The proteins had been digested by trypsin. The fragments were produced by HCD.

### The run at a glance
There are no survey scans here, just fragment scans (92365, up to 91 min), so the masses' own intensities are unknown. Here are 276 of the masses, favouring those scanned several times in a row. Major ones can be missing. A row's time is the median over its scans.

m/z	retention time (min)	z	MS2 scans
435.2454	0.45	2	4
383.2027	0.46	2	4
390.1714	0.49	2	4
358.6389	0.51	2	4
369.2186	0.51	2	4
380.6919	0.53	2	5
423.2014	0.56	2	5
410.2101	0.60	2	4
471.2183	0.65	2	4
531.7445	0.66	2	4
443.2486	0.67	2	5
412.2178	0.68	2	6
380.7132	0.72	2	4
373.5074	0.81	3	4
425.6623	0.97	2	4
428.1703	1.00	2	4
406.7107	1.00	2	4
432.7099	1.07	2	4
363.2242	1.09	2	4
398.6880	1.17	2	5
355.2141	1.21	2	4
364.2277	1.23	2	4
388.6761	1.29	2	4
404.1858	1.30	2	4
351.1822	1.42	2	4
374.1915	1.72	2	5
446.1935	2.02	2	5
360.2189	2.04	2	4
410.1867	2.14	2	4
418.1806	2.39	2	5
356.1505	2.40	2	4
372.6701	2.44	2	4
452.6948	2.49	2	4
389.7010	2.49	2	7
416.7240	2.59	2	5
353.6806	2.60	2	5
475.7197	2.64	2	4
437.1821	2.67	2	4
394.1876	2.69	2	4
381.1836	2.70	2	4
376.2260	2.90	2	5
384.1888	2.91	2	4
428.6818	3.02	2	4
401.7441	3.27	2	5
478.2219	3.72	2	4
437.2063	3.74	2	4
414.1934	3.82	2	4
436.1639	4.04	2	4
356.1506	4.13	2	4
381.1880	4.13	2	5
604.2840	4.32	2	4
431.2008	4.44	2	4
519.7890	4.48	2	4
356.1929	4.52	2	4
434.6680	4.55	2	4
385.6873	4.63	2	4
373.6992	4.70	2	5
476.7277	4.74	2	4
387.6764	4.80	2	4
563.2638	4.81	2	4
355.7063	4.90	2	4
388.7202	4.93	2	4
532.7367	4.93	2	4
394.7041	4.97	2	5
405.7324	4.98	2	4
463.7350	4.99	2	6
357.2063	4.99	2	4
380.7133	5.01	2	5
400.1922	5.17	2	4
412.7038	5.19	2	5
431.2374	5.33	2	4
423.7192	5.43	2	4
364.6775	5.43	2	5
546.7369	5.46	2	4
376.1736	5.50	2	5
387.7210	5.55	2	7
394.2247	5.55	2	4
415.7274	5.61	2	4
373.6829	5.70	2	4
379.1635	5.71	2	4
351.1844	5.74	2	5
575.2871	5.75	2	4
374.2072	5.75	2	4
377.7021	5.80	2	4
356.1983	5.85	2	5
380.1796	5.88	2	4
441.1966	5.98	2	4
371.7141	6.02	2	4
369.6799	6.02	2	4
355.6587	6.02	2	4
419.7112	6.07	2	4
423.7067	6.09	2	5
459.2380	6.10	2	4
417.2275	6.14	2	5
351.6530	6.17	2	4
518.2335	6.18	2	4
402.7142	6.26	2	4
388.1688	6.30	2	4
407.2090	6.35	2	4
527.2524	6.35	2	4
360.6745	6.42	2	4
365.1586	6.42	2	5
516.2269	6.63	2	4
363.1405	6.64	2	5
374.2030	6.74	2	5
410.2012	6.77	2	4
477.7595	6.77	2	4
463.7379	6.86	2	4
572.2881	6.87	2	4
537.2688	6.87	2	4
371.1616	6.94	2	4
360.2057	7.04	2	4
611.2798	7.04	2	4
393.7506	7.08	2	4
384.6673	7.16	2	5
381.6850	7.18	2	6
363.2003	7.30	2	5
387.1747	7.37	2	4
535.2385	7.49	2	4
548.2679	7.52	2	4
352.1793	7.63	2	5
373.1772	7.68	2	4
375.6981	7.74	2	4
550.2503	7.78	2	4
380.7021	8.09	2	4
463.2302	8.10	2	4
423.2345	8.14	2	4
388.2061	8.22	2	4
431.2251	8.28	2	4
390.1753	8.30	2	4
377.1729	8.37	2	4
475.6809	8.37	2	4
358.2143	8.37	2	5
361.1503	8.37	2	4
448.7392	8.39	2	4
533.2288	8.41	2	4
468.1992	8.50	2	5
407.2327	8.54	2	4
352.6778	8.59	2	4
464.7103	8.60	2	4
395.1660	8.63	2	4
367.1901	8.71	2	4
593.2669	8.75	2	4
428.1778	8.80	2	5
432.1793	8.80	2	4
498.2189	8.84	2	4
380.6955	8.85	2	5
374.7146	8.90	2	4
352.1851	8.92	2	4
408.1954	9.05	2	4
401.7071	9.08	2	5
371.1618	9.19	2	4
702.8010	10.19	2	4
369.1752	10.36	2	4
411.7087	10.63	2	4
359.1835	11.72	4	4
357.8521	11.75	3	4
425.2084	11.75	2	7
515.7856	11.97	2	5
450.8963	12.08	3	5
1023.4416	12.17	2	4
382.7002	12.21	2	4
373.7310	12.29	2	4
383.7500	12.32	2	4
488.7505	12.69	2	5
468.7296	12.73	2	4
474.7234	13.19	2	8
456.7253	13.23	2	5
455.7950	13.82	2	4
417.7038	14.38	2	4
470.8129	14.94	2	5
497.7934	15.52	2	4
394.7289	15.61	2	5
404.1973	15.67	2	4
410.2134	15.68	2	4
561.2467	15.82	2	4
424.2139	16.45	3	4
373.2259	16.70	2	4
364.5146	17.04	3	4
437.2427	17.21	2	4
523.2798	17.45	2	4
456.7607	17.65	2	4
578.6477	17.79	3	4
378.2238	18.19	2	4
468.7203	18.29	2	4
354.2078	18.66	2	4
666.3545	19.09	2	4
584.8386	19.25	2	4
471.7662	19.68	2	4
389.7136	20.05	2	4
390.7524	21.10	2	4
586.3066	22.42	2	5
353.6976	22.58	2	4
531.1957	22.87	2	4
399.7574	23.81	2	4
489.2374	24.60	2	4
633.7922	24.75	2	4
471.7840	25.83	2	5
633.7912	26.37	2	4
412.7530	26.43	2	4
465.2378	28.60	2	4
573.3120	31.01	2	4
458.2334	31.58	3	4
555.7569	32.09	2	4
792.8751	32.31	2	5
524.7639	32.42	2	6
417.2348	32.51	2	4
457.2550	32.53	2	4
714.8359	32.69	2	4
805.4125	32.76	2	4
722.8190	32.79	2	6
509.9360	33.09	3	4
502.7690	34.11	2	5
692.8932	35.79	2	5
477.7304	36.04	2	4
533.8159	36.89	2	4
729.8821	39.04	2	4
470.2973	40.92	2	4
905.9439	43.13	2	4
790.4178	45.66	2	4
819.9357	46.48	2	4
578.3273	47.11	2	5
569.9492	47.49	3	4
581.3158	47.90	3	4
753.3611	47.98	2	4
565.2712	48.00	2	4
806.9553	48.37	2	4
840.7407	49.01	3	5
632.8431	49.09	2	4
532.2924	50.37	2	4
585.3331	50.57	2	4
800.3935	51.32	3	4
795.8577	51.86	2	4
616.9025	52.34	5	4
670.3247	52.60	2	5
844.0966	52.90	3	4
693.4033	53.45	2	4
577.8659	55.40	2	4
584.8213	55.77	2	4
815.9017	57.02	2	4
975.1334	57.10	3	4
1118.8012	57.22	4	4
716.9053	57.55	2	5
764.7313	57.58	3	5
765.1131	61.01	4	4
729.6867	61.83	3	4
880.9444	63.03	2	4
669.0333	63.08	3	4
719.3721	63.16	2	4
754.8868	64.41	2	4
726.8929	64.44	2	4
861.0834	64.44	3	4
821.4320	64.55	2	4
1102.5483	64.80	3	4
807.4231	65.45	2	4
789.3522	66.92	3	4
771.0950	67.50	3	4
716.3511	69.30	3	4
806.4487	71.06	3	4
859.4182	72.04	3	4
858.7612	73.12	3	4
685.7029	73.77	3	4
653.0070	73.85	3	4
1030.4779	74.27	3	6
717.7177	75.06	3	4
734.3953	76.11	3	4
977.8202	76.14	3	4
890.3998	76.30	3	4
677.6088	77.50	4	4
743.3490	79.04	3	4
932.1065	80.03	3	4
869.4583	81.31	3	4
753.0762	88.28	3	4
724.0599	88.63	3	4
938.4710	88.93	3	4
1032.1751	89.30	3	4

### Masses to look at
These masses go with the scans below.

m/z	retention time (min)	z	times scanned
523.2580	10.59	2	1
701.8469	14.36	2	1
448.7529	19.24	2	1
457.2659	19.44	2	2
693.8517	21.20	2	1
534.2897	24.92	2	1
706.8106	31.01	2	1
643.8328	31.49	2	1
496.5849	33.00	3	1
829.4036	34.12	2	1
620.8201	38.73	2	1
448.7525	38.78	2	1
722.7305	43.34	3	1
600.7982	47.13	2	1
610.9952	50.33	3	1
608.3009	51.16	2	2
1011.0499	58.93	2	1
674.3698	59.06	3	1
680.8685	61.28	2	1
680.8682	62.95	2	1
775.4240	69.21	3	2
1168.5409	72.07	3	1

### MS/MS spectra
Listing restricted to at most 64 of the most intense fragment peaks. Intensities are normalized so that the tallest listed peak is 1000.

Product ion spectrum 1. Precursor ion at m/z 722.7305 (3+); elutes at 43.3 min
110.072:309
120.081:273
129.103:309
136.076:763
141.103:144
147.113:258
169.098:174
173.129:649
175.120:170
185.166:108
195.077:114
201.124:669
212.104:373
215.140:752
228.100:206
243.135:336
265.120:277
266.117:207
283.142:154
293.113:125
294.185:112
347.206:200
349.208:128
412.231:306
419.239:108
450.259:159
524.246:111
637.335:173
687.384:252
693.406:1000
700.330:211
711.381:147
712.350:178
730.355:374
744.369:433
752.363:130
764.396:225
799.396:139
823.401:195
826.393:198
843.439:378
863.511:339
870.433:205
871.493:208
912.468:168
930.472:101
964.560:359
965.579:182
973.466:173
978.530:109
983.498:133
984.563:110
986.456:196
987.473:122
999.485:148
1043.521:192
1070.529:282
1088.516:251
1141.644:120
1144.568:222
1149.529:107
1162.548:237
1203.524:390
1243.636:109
Plausible peptides: {"AYHGSTLISASLTGLPALHQK with an M+1 precursor": "90%"}
Fragment annotation: [(147.11, "y1"), (412.23, "y3"), (693.41, "y6"), (347.21, "y6(2+)"), (863.51, "y8"), (964.56, "y9"), (730.36, "b7"), (843.44, "b8"), (930.47, "b9"), (129.10, "y1-H2O"), (912.47, "b9-H2O"), (983.50, "b10-H2O"), (1070.53, "b11-H2O"), (419.24, "int. PALH"), (110.07, "H immonium"), (136.08, "Y immonium")]

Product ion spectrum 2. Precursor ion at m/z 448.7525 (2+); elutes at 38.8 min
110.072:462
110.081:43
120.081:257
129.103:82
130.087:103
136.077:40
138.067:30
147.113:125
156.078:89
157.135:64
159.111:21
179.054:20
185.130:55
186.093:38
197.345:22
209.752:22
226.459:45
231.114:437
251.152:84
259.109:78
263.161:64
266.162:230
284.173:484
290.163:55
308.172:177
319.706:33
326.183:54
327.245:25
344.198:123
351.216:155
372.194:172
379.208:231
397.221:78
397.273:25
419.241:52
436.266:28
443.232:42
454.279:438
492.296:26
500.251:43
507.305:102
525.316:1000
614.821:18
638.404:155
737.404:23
Plausible peptides: {"[-17.0265]-QFIAGLHK": "99%"}
Fragment annotation: [(147.11, "y1"), (284.17, "y2"), (454.28, "y4"), (525.32, "y5"), (263.16, "y5(2+)"), (638.40, "y6"), (319.71, "y6(2+)"), (259.11, "b2"), (372.19, "b3"), (443.23, "b4"), (500.25, "b5"), (129.10, "y1-H2O"), (130.09, "y1-NH3"), (266.16, "y2-H2O"), (436.27, "y4-H2O"), (231.11, "a2"), (344.20, "a3"), (157.14, "int. IA-CO"), (185.13, "int. IA"), (251.15, "int. LH"), (308.17, "int. GLH"), (379.21, "int. AGLH"), (110.07, "H immonium"), (120.08, "F immonium")]

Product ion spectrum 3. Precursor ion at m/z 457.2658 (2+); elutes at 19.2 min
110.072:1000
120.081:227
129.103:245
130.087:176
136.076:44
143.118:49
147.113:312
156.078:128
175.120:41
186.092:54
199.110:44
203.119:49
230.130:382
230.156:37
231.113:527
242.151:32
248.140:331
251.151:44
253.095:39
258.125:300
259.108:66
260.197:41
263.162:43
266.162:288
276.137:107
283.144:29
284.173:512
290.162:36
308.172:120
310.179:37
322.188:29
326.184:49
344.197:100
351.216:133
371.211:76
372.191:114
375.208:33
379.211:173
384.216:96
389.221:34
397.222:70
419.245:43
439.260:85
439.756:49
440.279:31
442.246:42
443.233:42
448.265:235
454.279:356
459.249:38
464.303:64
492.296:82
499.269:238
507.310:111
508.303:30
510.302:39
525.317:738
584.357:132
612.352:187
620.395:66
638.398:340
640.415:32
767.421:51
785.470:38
Compared with scan 2, this peptide measures about 17.03 Da heavier. Recurring here: that scan's y1, y2, y4, y5, y5(2+) and y6. Shifted by that mass: that scan's b2 to 276.14, b3 to 389.22.
Plausible peptides: {"QFIAGLHK": "99%"}
Fragment annotation: [(147.11, "y1"), (284.17, "y2"), (454.28, "y4"), (525.32, "y5"), (263.16, "y5(2+)"), (638.40, "y6"), (785.47, "y7"), (276.14, "b2"), (389.22, "b3"), (767.42, "b7"), (384.22, "b7(2+)"), (129.10, "y1-H2O"), (130.09, "y1-NH3"), (266.16, "y2-H2O"), (258.13, "b2-H2O"), (259.11, "b2-NH3"), (371.21, "b3-H2O"), (372.19, "b3-NH3"), (442.25, "b4-H2O"), (443.23, "b4-NH3"), (499.27, "b5-H2O"), (612.35, "b6-H2O"), (375.21, "b7-H2O(2+)"), (248.14, "a2"), (448.27, "parent-H2O(2+)"), (242.15, "int. IAG"), (251.15, "int. LH"), (308.17, "int. GLH"), (379.21, "int. AGLH"), (110.07, "H immonium"), (120.08, "F immonium")]

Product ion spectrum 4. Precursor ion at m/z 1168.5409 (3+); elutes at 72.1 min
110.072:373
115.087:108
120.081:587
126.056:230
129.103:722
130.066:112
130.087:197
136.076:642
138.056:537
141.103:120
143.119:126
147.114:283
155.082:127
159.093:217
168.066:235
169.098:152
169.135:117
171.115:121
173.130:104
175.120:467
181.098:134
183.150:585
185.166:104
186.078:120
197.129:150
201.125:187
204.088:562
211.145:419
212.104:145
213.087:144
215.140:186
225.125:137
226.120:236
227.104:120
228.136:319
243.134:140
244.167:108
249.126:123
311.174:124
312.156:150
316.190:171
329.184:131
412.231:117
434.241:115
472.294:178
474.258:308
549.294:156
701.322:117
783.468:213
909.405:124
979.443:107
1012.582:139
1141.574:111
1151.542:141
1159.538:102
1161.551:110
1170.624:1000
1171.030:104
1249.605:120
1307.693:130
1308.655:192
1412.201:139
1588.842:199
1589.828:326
Plausible peptides: unidentified

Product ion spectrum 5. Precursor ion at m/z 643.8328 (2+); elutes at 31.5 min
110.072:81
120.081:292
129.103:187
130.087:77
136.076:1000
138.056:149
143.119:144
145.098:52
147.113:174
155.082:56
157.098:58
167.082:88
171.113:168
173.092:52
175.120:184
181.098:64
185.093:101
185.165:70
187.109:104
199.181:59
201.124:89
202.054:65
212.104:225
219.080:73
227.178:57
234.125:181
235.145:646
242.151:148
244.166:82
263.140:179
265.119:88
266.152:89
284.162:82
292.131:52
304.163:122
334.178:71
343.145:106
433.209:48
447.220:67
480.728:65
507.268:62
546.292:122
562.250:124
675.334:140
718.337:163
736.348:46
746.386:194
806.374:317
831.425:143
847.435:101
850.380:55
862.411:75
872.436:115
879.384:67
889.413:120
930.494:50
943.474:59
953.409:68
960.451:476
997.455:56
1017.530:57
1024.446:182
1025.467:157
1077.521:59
Plausible peptides: {"ATPSVLGVN[+0.9840]GENK": "85%"}
Fragment annotation: [(147.11, "y1"), (447.22, "y4"), (562.25, "y5"), (718.34, "y7"), (831.43, "y8"), (930.49, "y9"), (1017.53, "y10"), (173.09, "b2"), (129.10, "y1-H2O"), (130.09, "y1-NH3"), (155.08, "b2-H2O"), (145.10, "a2"), (242.15, "a3")]

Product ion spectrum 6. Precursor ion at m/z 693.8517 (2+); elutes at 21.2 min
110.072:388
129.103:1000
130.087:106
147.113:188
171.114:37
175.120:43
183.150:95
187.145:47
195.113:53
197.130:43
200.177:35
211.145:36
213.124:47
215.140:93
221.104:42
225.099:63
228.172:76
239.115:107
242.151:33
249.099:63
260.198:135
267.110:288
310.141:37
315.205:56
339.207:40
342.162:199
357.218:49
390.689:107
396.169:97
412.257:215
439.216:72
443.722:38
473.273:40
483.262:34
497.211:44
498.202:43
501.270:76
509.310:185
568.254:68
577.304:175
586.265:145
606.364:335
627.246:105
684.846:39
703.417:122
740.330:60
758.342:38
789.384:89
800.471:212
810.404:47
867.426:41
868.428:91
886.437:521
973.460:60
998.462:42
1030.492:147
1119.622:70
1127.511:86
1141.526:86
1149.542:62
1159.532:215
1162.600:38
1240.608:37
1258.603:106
Plausible peptides: {"KVEGSPPDGMELK": "99%"}
Fragment annotation: [(147.11, "y1"), (260.20, "y2"), (577.30, "y5"), (789.38, "y7"), (886.44, "y8"), (443.72, "y8(2+)"), (1030.49, "y10"), (1159.53, "y11"), (1258.60, "y12"), (228.17, "b2"), (357.22, "b3"), (501.27, "b5"), (810.40, "b8"), (867.43, "b9"), (998.46, "b10"), (1127.51, "b11"), (129.10, "y1-H2O"), (130.09, "y1-NH3"), (868.43, "y8-H2O"), (1141.53, "y11-H2O"), (211.15, "b2-NH3"), (339.21, "b3-H2O"), (483.26, "b5-H2O"), (200.18, "a2"), (473.27, "a5"), (684.85, "parent-H2O(2+)"), (310.14, "int. PPD"), (498.20, "int. PPDGM"), (627.25, "int. PPDGME")]

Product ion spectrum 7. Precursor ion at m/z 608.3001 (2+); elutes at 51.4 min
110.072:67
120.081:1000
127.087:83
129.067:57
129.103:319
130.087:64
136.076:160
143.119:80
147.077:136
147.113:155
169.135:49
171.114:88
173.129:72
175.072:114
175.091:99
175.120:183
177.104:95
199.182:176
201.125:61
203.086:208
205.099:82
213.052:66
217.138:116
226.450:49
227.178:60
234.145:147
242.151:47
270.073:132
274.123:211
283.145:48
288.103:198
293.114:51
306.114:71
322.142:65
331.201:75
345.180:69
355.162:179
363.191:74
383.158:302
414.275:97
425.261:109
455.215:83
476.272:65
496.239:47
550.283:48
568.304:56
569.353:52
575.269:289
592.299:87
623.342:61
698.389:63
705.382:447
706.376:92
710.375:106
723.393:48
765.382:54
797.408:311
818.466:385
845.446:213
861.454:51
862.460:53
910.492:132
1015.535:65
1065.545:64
Plausible peptides: {"SSMLSSFLESK": "99%"}
Fragment annotation: [(147.11, "y1"), (234.15, "y2"), (363.19, "y3"), (476.27, "y4"), (623.34, "y5"), (710.38, "y6"), (797.41, "y7"), (910.49, "y8"), (175.07, "b2"), (306.11, "b3"), (129.10, "y1-H2O"), (130.09, "y1-NH3"), (345.18, "y3-H2O"), (288.10, "b3-H2O"), (147.08, "a2"), (322.14, "int. SSF"), (120.08, "F immonium")]

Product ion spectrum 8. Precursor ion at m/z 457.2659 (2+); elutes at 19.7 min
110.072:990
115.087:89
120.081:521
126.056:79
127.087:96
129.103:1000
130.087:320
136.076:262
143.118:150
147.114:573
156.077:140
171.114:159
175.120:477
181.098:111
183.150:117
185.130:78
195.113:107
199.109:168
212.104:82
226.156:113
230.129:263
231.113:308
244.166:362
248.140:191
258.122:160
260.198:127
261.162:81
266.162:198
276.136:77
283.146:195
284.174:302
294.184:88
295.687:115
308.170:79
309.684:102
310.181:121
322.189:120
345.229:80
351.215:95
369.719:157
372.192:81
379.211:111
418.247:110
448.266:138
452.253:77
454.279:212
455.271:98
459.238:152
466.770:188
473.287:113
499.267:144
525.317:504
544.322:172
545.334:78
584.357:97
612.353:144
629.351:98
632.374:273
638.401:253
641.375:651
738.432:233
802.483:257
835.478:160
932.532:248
The same precursor as scan 3. The peaks in common include scan 3's b2, y1, y2, y4, y5 and y6.
Plausible peptides: {"QFIAGLHK": "99%"}
Fragment annotation: [(147.11, "y1"), (284.17, "y2"), (454.28, "y4"), (525.32, "y5"), (638.40, "y6"), (276.14, "b2"), (129.10, "y1-H2O"), (130.09, "y1-NH3"), (266.16, "y2-H2O"), (258.12, "b2-H2O"), (372.19, "b3-NH3"), (499.27, "b5-H2O"), (612.35, "b6-H2O"), (248.14, "a2"), (448.27, "parent-H2O(2+)"), (379.21, "int. AGLH"), (110.07, "H immonium"), (120.08, "F immonium")]

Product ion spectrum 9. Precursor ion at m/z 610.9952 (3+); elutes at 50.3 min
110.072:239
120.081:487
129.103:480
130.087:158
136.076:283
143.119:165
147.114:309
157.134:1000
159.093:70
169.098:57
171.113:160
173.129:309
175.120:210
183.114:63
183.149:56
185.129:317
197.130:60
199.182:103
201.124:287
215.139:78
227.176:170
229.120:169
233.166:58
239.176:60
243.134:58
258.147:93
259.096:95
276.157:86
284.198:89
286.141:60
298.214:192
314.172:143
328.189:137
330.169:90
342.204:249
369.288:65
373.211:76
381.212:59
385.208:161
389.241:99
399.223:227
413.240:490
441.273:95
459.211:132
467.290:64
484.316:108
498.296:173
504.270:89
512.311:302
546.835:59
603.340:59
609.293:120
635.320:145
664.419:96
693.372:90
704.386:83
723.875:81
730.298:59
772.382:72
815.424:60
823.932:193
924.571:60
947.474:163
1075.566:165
Plausible peptides: {"AISLEEIKNETVDLEK": "99%"}
Fragment annotation: [(147.11, "y1"), (276.16, "y2"), (389.24, "y3"), (504.27, "y4"), (603.34, "y5"), (704.39, "y6"), (947.47, "y8"), (1075.57, "y9"), (723.88, "y12(2+)"), (823.93, "y14(2+)"), (185.13, "b2"), (129.10, "y1-H2O"), (130.09, "y1-NH3"), (258.15, "y2-H2O"), (815.42, "y7-H2O"), (157.13, "a2"), (328.19, "int. VDL"), (330.17, "int. SLE"), (459.21, "int. SLEE")]

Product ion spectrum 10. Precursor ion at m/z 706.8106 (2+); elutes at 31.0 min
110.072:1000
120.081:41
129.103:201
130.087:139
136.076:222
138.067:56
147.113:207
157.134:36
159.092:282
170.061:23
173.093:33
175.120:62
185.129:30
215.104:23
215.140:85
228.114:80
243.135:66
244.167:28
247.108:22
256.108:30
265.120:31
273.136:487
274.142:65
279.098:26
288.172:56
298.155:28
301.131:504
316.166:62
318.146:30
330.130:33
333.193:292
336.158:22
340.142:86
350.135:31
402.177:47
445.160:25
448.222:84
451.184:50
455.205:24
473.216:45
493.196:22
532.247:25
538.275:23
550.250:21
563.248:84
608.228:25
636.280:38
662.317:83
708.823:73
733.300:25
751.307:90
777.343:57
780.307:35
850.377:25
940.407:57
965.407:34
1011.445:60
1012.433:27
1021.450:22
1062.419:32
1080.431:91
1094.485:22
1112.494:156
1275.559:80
Plausible peptides: {"HYTAYDVDDWK": "99%"}
Fragment annotation: [(147.11, "y1"), (333.19, "y2"), (448.22, "y3"), (563.25, "y4"), (662.32, "y5"), (777.34, "y6"), (940.41, "y7"), (1011.45, "y8"), (1112.49, "y9"), (1275.56, "y10"), (301.13, "b2"), (402.18, "b3"), (473.22, "b4"), (636.28, "b5"), (751.31, "b6"), (850.38, "b7"), (965.41, "b8"), (1080.43, "b9"), (129.10, "y1-H2O"), (130.09, "y1-NH3"), (316.17, "y2-NH3"), (1094.49, "y9-H2O"), (455.21, "b4-H2O"), (733.30, "b6-H2O"), (1062.42, "b9-H2O"), (273.14, "a2"), (173.09, "int. TA"), (215.10, "int. DV"), (247.11, "int. YT-H2O"), (265.12, "int. YT"), (279.10, "int. YD"), (318.15, "int. YTA-H2O"), (330.13, "int. DVD"), (336.16, "int. YTA"), (350.14, "int. AYD"), (445.16, "int. DVDD"), (451.18, "int. TAYD"), (493.20, "int. YDVD"), (110.07, "H immonium"), (136.08, "Y immonium"), (159.09, "W immonium")]

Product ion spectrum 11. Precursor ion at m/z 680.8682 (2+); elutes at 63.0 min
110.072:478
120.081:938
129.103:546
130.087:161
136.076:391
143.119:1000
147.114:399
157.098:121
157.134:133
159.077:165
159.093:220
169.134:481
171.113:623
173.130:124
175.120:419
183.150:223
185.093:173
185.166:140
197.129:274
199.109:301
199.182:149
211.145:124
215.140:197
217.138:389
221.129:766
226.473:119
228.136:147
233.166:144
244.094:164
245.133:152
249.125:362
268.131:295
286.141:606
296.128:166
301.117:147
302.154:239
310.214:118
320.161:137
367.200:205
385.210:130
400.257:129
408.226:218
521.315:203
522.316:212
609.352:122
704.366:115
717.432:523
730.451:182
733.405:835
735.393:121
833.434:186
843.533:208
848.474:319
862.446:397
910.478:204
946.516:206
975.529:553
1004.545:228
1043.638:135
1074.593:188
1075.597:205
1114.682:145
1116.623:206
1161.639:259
Plausible peptides: {"GIDAGVMPVINFK": "99%"}
Fragment annotation: [(147.11, "y1"), (408.23, "y3"), (521.32, "y4"), (717.43, "y6"), (848.47, "y7"), (1075.60, "y10"), (171.11, "b2"), (286.14, "b3"), (129.10, "y1-H2O"), (130.09, "y1-NH3"), (268.13, "b3-H2O"), (143.12, "a2"), (228.14, "int. AGV"), (244.09, "int. DAG"), (310.21, "int. PVI"), (120.08, "F immonium")]

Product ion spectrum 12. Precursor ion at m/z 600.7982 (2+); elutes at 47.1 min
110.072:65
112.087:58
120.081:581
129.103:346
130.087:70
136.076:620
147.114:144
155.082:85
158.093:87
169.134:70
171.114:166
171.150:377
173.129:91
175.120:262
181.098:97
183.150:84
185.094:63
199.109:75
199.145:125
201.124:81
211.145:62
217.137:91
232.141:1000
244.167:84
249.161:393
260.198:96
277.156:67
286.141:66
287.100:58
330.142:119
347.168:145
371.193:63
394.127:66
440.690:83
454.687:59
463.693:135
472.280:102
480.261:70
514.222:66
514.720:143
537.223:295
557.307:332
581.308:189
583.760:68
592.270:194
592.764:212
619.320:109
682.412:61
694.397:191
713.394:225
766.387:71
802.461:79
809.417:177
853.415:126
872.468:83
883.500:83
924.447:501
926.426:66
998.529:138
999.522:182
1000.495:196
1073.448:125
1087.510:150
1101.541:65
Plausible peptides: {"LYDDLTTGFR": "99%"}
Fragment annotation: [(175.12, "y1"), (480.26, "y4"), (581.31, "y5"), (694.40, "y6"), (809.42, "y7"), (924.45, "y8"), (1087.51, "y9"), (277.16, "b2"), (158.09, "y1-NH3"), (249.16, "a2"), (394.13, "int. YDD"), (112.09, "R-NH3 immonium"), (120.08, "F immonium"), (136.08, "Y immonium")]

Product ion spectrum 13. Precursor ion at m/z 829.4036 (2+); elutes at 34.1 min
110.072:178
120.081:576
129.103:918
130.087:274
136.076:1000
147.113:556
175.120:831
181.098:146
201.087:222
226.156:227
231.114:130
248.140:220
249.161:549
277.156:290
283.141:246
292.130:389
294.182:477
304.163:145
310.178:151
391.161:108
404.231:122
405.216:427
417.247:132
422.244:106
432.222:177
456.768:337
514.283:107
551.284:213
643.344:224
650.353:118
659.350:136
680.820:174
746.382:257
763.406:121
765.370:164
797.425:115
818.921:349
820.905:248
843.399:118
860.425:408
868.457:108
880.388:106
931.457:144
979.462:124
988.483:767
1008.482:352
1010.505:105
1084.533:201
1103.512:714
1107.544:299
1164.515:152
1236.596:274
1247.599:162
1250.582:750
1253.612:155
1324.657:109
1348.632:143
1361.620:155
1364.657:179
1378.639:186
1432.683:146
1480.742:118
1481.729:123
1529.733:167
Plausible peptides: {"QPGQYSEAFVEQFK": "90%"}
Fragment annotation: [(147.11, "y1"), (294.18, "y2"), (422.24, "y3"), (551.28, "y4"), (650.35, "y5"), (797.43, "y6"), (868.46, "y7"), (1084.53, "y9"), (1247.60, "y10"), (1432.68, "y12"), (1529.73, "y13"), (765.37, "y13(2+)"), (283.14, "b3"), (129.10, "y1-H2O"), (130.09, "y1-NH3"), (277.16, "y2-NH3"), (404.23, "y3-H2O"), (405.22, "y3-NH3"), (120.08, "F immonium"), (136.08, "Y immonium")]

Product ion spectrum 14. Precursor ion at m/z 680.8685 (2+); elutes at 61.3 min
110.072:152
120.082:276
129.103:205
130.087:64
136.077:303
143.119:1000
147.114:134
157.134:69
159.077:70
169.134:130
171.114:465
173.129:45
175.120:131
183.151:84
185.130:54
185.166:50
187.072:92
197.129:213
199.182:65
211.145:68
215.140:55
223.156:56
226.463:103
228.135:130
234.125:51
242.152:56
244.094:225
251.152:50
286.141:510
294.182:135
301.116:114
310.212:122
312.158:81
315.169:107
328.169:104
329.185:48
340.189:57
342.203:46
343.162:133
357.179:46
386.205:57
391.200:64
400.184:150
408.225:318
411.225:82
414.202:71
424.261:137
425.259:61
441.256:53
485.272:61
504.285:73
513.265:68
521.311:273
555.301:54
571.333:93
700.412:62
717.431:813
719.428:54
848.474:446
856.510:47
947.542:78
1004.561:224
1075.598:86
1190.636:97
The same precursor as scan 11, but 2 min earlier. The peaks in common include that scan's b2, b3, y1, y3, y4, y6, y7 and y10.
Plausible peptides: {"GIDAGVMPVINFK": "99%"}
Fragment annotation: [(147.11, "y1"), (294.18, "y2"), (408.23, "y3"), (521.31, "y4"), (717.43, "y6"), (848.47, "y7"), (947.54, "y8"), (1004.56, "y9"), (1075.60, "y10"), (1190.64, "y11"), (171.11, "b2"), (286.14, "b3"), (357.18, "b4"), (414.20, "b5"), (513.27, "b6"), (129.10, "y1-H2O"), (130.09, "y1-NH3"), (391.20, "y3-NH3"), (504.29, "y4-NH3"), (700.41, "y6-NH3"), (143.12, "a2"), (329.19, "a4"), (386.21, "a5"), (485.27, "a6"), (159.08, "int. DA-CO"), (169.13, "int. PV-CO"), (187.07, "int. DA"), (197.13, "int. PV"), (228.14, "int. IN"), (244.09, "int. DAG"), (310.21, "int. PVI"), (328.17, "int. VMP"), (343.16, "int. DAGV"), (441.26, "int. MPVI"), (120.08, "F immonium")]

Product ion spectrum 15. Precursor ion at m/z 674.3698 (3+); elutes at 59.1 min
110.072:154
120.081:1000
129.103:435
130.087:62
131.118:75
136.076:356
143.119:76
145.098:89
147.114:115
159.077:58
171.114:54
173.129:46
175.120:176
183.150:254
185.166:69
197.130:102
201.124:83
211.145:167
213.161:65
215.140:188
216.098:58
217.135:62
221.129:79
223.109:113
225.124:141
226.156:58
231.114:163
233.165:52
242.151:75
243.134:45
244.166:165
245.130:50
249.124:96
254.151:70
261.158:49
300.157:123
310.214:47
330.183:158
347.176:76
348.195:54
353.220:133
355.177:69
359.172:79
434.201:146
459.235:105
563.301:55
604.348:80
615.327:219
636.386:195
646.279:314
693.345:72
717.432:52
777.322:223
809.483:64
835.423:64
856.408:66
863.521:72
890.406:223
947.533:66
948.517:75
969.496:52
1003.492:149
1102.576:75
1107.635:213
Plausible peptides: {"KGYLAAISASSYSYVSLLK": "60%"}
Fragment annotation: [(147.11, "y1"), (809.48, "y7"), (604.35, "b6"), (717.43, "b7"), (129.10, "y1-H2O"), (130.09, "y1-NH3"), (136.08, "Y immonium")]

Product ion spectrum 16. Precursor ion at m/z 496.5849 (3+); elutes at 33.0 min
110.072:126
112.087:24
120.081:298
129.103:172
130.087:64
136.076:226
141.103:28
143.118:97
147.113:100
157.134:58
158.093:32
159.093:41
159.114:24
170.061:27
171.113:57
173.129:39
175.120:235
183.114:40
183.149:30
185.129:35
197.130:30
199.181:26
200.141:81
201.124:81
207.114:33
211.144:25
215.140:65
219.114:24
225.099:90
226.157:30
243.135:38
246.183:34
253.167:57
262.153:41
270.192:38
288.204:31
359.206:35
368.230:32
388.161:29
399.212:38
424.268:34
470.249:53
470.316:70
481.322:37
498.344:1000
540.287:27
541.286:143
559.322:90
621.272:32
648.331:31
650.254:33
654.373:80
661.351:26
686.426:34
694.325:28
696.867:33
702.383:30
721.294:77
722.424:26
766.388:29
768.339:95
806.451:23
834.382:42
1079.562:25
Plausible peptides: {"SHYFDALLAAHSR": "99%"}
Fragment annotation: [(175.12, "y1"), (262.15, "y2"), (399.21, "y3"), (470.25, "y4"), (541.29, "y5"), (654.37, "y6"), (225.10, "b2"), (388.16, "b3"), (650.25, "b5"), (721.29, "b6"), (834.38, "b7"), (158.09, "y1-NH3"), (110.07, "H immonium"), (112.09, "R-NH3 immonium"), (120.08, "F immonium"), (136.08, "Y immonium")]

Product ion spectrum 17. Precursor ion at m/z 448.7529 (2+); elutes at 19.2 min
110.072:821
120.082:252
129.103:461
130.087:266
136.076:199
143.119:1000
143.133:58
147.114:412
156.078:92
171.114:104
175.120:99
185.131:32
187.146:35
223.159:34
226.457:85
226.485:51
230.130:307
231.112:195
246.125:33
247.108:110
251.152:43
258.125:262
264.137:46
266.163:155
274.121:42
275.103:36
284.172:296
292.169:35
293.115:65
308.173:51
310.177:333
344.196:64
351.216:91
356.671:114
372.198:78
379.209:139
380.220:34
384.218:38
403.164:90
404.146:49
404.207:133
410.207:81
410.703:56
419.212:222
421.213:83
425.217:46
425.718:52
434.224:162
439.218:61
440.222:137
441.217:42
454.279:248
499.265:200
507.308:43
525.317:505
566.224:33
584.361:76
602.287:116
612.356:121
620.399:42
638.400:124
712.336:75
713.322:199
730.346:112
Same precursor as scan 2, but 20 min earlier. Recurring here: scan 2's y1, y2, y4, y5 and y6.
Plausible peptides: {"[-17.0265]-QFIAGLHK": "99%"}
Fragment annotation: [(147.11, "y1"), (284.17, "y2"), (454.28, "y4"), (525.32, "y5"), (638.40, "y6"), (129.10, "y1-H2O"), (130.09, "y1-NH3"), (266.16, "y2-H2O"), (425.22, "b4-H2O"), (231.11, "a2"), (344.20, "a3"), (308.17, "int. GLH"), (379.21, "int. AGLH"), (110.07, "H immonium"), (120.08, "F immonium")]

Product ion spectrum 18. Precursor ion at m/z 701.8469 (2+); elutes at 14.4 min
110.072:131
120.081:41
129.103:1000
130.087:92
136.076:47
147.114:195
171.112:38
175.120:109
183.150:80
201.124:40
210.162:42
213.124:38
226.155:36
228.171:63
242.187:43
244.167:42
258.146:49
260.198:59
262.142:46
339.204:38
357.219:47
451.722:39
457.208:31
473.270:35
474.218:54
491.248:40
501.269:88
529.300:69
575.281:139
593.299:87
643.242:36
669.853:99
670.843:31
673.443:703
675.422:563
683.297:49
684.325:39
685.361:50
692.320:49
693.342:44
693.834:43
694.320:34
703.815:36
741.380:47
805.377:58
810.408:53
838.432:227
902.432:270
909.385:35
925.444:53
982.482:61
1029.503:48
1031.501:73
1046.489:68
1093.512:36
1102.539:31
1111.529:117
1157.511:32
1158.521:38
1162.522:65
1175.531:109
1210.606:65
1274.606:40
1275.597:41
Against scan 6, the neutral mass is about 15.99 Da heavier. Recurring here: scan 6's b2, b3, b5, b8, y1 and y2. Moved by the same mass, divided by the ion's charge: scan 6's y5 to 593.30, y7 to 805.38, y8 to 902.43, y8(2+) to 451.72, y10 to 1046.49.
Plausible peptides: {"KVEGSPPDGM[+15.9949]ELK": "99%"}
Fragment annotation: [(147.11, "y1"), (260.20, "y2"), (593.30, "y5"), (805.38, "y7"), (902.43, "y8"), (451.72, "y8(2+)"), (1046.49, "y10"), (1175.53, "y11"), (1274.61, "y12"), (228.17, "b2"), (357.22, "b3"), (501.27, "b5"), (810.41, "b8"), (129.10, "y1-H2O"), (130.09, "y1-NH3"), (242.19, "y2-H2O"), (529.30, "y5-CH4SO"), (741.38, "y7-CH4SO"), (838.43, "y8-CH4SO"), (1111.53, "y11-CH4SO"), (1157.51, "y11-H2O"), (1210.61, "y12-CH4SO"), (210.16, "b2-H2O"), (339.20, "b3-H2O"), (669.85, "parent-CH4SO(2+)"), (693.34, "parent-NH3(2+)"), (643.24, "int. PPDGM[+15.9949]E"), (1158.52, "y11-H2O+i")]

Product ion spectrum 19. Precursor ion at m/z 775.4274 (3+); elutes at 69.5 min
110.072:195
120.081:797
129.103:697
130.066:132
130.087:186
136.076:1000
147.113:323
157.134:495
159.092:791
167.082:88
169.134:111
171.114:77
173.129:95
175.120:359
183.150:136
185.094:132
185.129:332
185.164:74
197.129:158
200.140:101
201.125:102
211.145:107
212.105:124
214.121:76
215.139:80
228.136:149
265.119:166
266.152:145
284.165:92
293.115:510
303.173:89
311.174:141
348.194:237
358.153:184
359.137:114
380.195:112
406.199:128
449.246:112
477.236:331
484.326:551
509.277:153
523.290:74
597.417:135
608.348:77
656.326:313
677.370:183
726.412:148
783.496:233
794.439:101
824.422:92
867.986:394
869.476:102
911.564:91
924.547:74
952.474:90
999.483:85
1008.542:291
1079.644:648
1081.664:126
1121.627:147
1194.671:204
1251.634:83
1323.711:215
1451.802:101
Plausible peptides: {"AIYEIPSVKEDPAQWIPVLR": "99%"}
Fragment annotation: [(175.12, "y1"), (484.33, "y4"), (597.42, "y5"), (783.50, "y6"), (911.56, "y7"), (1079.64, "y9"), (1194.67, "y10"), (1323.71, "y11"), (1451.80, "y12"), (726.41, "y12(2+)"), (867.99, "y15(2+)"), (185.13, "b2"), (348.19, "b3"), (477.24, "b4"), (157.13, "a2"), (449.25, "a4"), (167.08, "int. PS-H2O"), (169.13, "int. PV-CO"), (183.15, "int. IP-CO"), (185.09, "int. PS"), (197.13, "int. PV"), (211.15, "int. IP"), (265.12, "int. YE-CO"), (266.15, "int. PSV-H2O"), (284.17, "int. PSV"), (293.12, "int. YE"), (406.20, "int. IYE"), (656.33, "int. PSVKED"), (136.08, "Y immonium"), (159.09, "W immonium")]

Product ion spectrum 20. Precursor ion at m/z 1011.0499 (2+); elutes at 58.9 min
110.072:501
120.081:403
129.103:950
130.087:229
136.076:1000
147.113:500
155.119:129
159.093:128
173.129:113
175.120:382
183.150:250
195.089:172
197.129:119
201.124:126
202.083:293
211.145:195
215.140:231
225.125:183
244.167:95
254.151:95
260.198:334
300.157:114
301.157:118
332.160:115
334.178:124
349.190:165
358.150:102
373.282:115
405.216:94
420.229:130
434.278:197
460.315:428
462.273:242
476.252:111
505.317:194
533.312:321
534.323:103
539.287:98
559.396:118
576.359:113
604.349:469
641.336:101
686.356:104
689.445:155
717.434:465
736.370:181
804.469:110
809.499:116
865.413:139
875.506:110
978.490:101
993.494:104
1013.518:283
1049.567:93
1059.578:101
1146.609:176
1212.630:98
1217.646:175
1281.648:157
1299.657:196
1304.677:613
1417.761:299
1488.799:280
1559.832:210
Plausible peptides: {"KGYLAAISASSYSYVSLLK": "99%"}
Fragment annotation: [(147.11, "y1"), (260.20, "y2"), (373.28, "y3"), (460.32, "y4"), (1059.58, "y9"), (1146.61, "y10"), (1217.65, "y11"), (1304.68, "y12"), (1417.76, "y13"), (1488.80, "y14"), (1559.83, "y15"), (349.19, "b3"), (462.27, "b4"), (533.31, "b5"), (604.35, "b6"), (717.43, "b7"), (804.47, "b8"), (875.51, "b9"), (1049.57, "b11"), (1212.63, "b12"), (1299.66, "b13"), (129.10, "y1-H2O"), (130.09, "y1-NH3"), (332.16, "b3-NH3"), (1281.65, "b13-H2O"), (641.34, "b13-H2O(2+)"), (434.28, "a4"), (505.32, "a5"), (173.13, "int. IS-CO"), (201.12, "int. IS"), (334.18, "int. GYL"), (405.22, "int. GYLA"), (136.08, "Y immonium")]

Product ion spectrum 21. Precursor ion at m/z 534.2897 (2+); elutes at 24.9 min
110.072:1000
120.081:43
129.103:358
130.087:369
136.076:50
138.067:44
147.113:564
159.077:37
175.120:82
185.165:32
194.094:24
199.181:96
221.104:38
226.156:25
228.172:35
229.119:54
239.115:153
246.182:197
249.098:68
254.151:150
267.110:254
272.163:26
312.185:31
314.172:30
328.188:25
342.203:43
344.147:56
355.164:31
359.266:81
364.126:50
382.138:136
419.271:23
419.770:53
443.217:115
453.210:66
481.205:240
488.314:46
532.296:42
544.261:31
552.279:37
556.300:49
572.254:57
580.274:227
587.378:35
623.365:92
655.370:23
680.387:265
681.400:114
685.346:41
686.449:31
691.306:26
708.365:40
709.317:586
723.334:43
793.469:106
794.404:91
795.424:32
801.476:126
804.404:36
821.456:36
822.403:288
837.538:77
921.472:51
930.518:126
Plausible peptides: {"HEDVVELVK": "99%"}
Fragment annotation: [(147.11, "y1"), (246.18, "y2"), (359.27, "y3"), (488.31, "y4"), (587.38, "y5"), (686.45, "y6"), (801.48, "y7"), (930.52, "y8"), (267.11, "b2"), (382.14, "b3"), (481.21, "b4"), (580.27, "b5"), (709.32, "b6"), (355.16, "b6(2+)"), (822.40, "b7"), (921.47, "b8"), (129.10, "y1-H2O"), (130.09, "y1-NH3"), (228.17, "y2-H2O"), (249.10, "b2-H2O"), (364.13, "b3-H2O"), (691.31, "b6-H2O"), (239.12, "a2"), (453.21, "a4"), (552.28, "a5"), (794.40, "a7"), (229.12, "int. VE"), (314.17, "int. DVV"), (328.19, "int. VVE"), (342.20, "int. VEL"), (344.15, "int. EDV"), (443.22, "int. EDVV"), (110.07, "H immonium")]
Looks chimeric with: GTLLGPLHTR/2 at m/z 532.81, with b2 159.08, y1 175.12, b3 272.16, y5 623.37, y6 680.39, y7 793.47

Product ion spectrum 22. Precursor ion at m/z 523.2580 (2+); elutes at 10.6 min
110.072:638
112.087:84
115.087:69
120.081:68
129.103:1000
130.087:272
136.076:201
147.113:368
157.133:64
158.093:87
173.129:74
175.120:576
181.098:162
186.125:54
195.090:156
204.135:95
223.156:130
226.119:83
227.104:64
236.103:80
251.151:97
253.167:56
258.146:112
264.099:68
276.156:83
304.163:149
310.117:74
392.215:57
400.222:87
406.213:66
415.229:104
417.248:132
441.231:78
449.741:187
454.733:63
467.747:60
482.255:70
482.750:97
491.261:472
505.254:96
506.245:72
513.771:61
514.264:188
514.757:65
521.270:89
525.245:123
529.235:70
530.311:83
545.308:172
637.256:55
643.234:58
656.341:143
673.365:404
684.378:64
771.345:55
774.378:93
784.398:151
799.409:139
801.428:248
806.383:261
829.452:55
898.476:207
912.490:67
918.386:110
Plausible peptides: {"M[+15.9949]PQQQLER": "99%"}
Fragment annotation: [(175.12, "y1"), (304.16, "y2"), (417.25, "y3"), (545.31, "y4"), (673.37, "y5"), (801.43, "y6"), (898.48, "y7"), (449.74, "y7(2+)"), (158.09, "y1-NH3"), (400.22, "y3-NH3"), (656.34, "y5-NH3"), (784.40, "y6-NH3"), (392.22, "y6-H2O(2+)"), (441.23, "y7-NH3(2+)"), (181.10, "b2-CH4SO"), (491.26, "parent-CH4SO(2+)"), (112.09, "R-NH3 immonium")]

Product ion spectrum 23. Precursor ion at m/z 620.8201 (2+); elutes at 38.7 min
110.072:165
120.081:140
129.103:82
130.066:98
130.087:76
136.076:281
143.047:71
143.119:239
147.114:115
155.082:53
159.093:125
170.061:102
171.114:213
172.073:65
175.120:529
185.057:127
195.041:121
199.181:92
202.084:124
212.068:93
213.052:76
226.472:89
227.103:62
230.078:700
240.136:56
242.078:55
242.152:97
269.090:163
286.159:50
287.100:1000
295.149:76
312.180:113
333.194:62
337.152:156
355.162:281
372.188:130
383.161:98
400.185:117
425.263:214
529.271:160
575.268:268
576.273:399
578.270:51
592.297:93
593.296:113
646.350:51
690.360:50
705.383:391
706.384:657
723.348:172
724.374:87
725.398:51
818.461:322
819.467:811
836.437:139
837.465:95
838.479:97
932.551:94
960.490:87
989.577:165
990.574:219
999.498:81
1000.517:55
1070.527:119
Plausible peptides: {"AVAYLFSNAER": "99%"}
Fragment annotation: [(175.12, "y1"), (576.27, "y5"), (723.35, "y6"), (836.44, "y7"), (999.50, "y8"), (1070.53, "y9"), (171.11, "b2"), (242.15, "b3"), (143.12, "a2"), (120.08, "F immonium"), (136.08, "Y immonium")]

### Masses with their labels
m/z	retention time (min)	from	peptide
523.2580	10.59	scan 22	M[+15.9949]PQQQLER
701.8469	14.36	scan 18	KVEGSPPDGM[+15.9949]ELK
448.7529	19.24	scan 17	[-17.0265]-QFIAGLHK
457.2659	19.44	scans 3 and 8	QFIAGLHK
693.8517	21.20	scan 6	KVEGSPPDGMELK
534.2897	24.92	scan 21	HEDVVELVK
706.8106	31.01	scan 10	HYTAYDVDDWK
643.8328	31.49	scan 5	ATPSVLGVN[+0.9840]GENK
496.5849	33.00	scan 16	SHYFDALLAAHSR
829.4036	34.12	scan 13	QPGQYSEAFVEQFK
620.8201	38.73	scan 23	AVAYLFSNAER
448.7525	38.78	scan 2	[-17.0265]-QFIAGLHK
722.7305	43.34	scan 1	AYHGSTLISASLTGLPALHQK with an M+1 precursor
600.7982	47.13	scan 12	LYDDLTTGFR
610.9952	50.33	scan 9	AISLEEIKNETVDLEK
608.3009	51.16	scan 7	SSMLSSFLESK
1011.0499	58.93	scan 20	KGYLAAISASSYSYVSLLK
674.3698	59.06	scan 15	KGYLAAISASSYSYVSLLK (uncertain)
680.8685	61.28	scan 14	GIDAGVMPVINFK
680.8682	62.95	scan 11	GIDAGVMPVINFK
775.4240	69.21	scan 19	AIYEIPSVKEDPAQWIPVLR
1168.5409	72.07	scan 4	unknown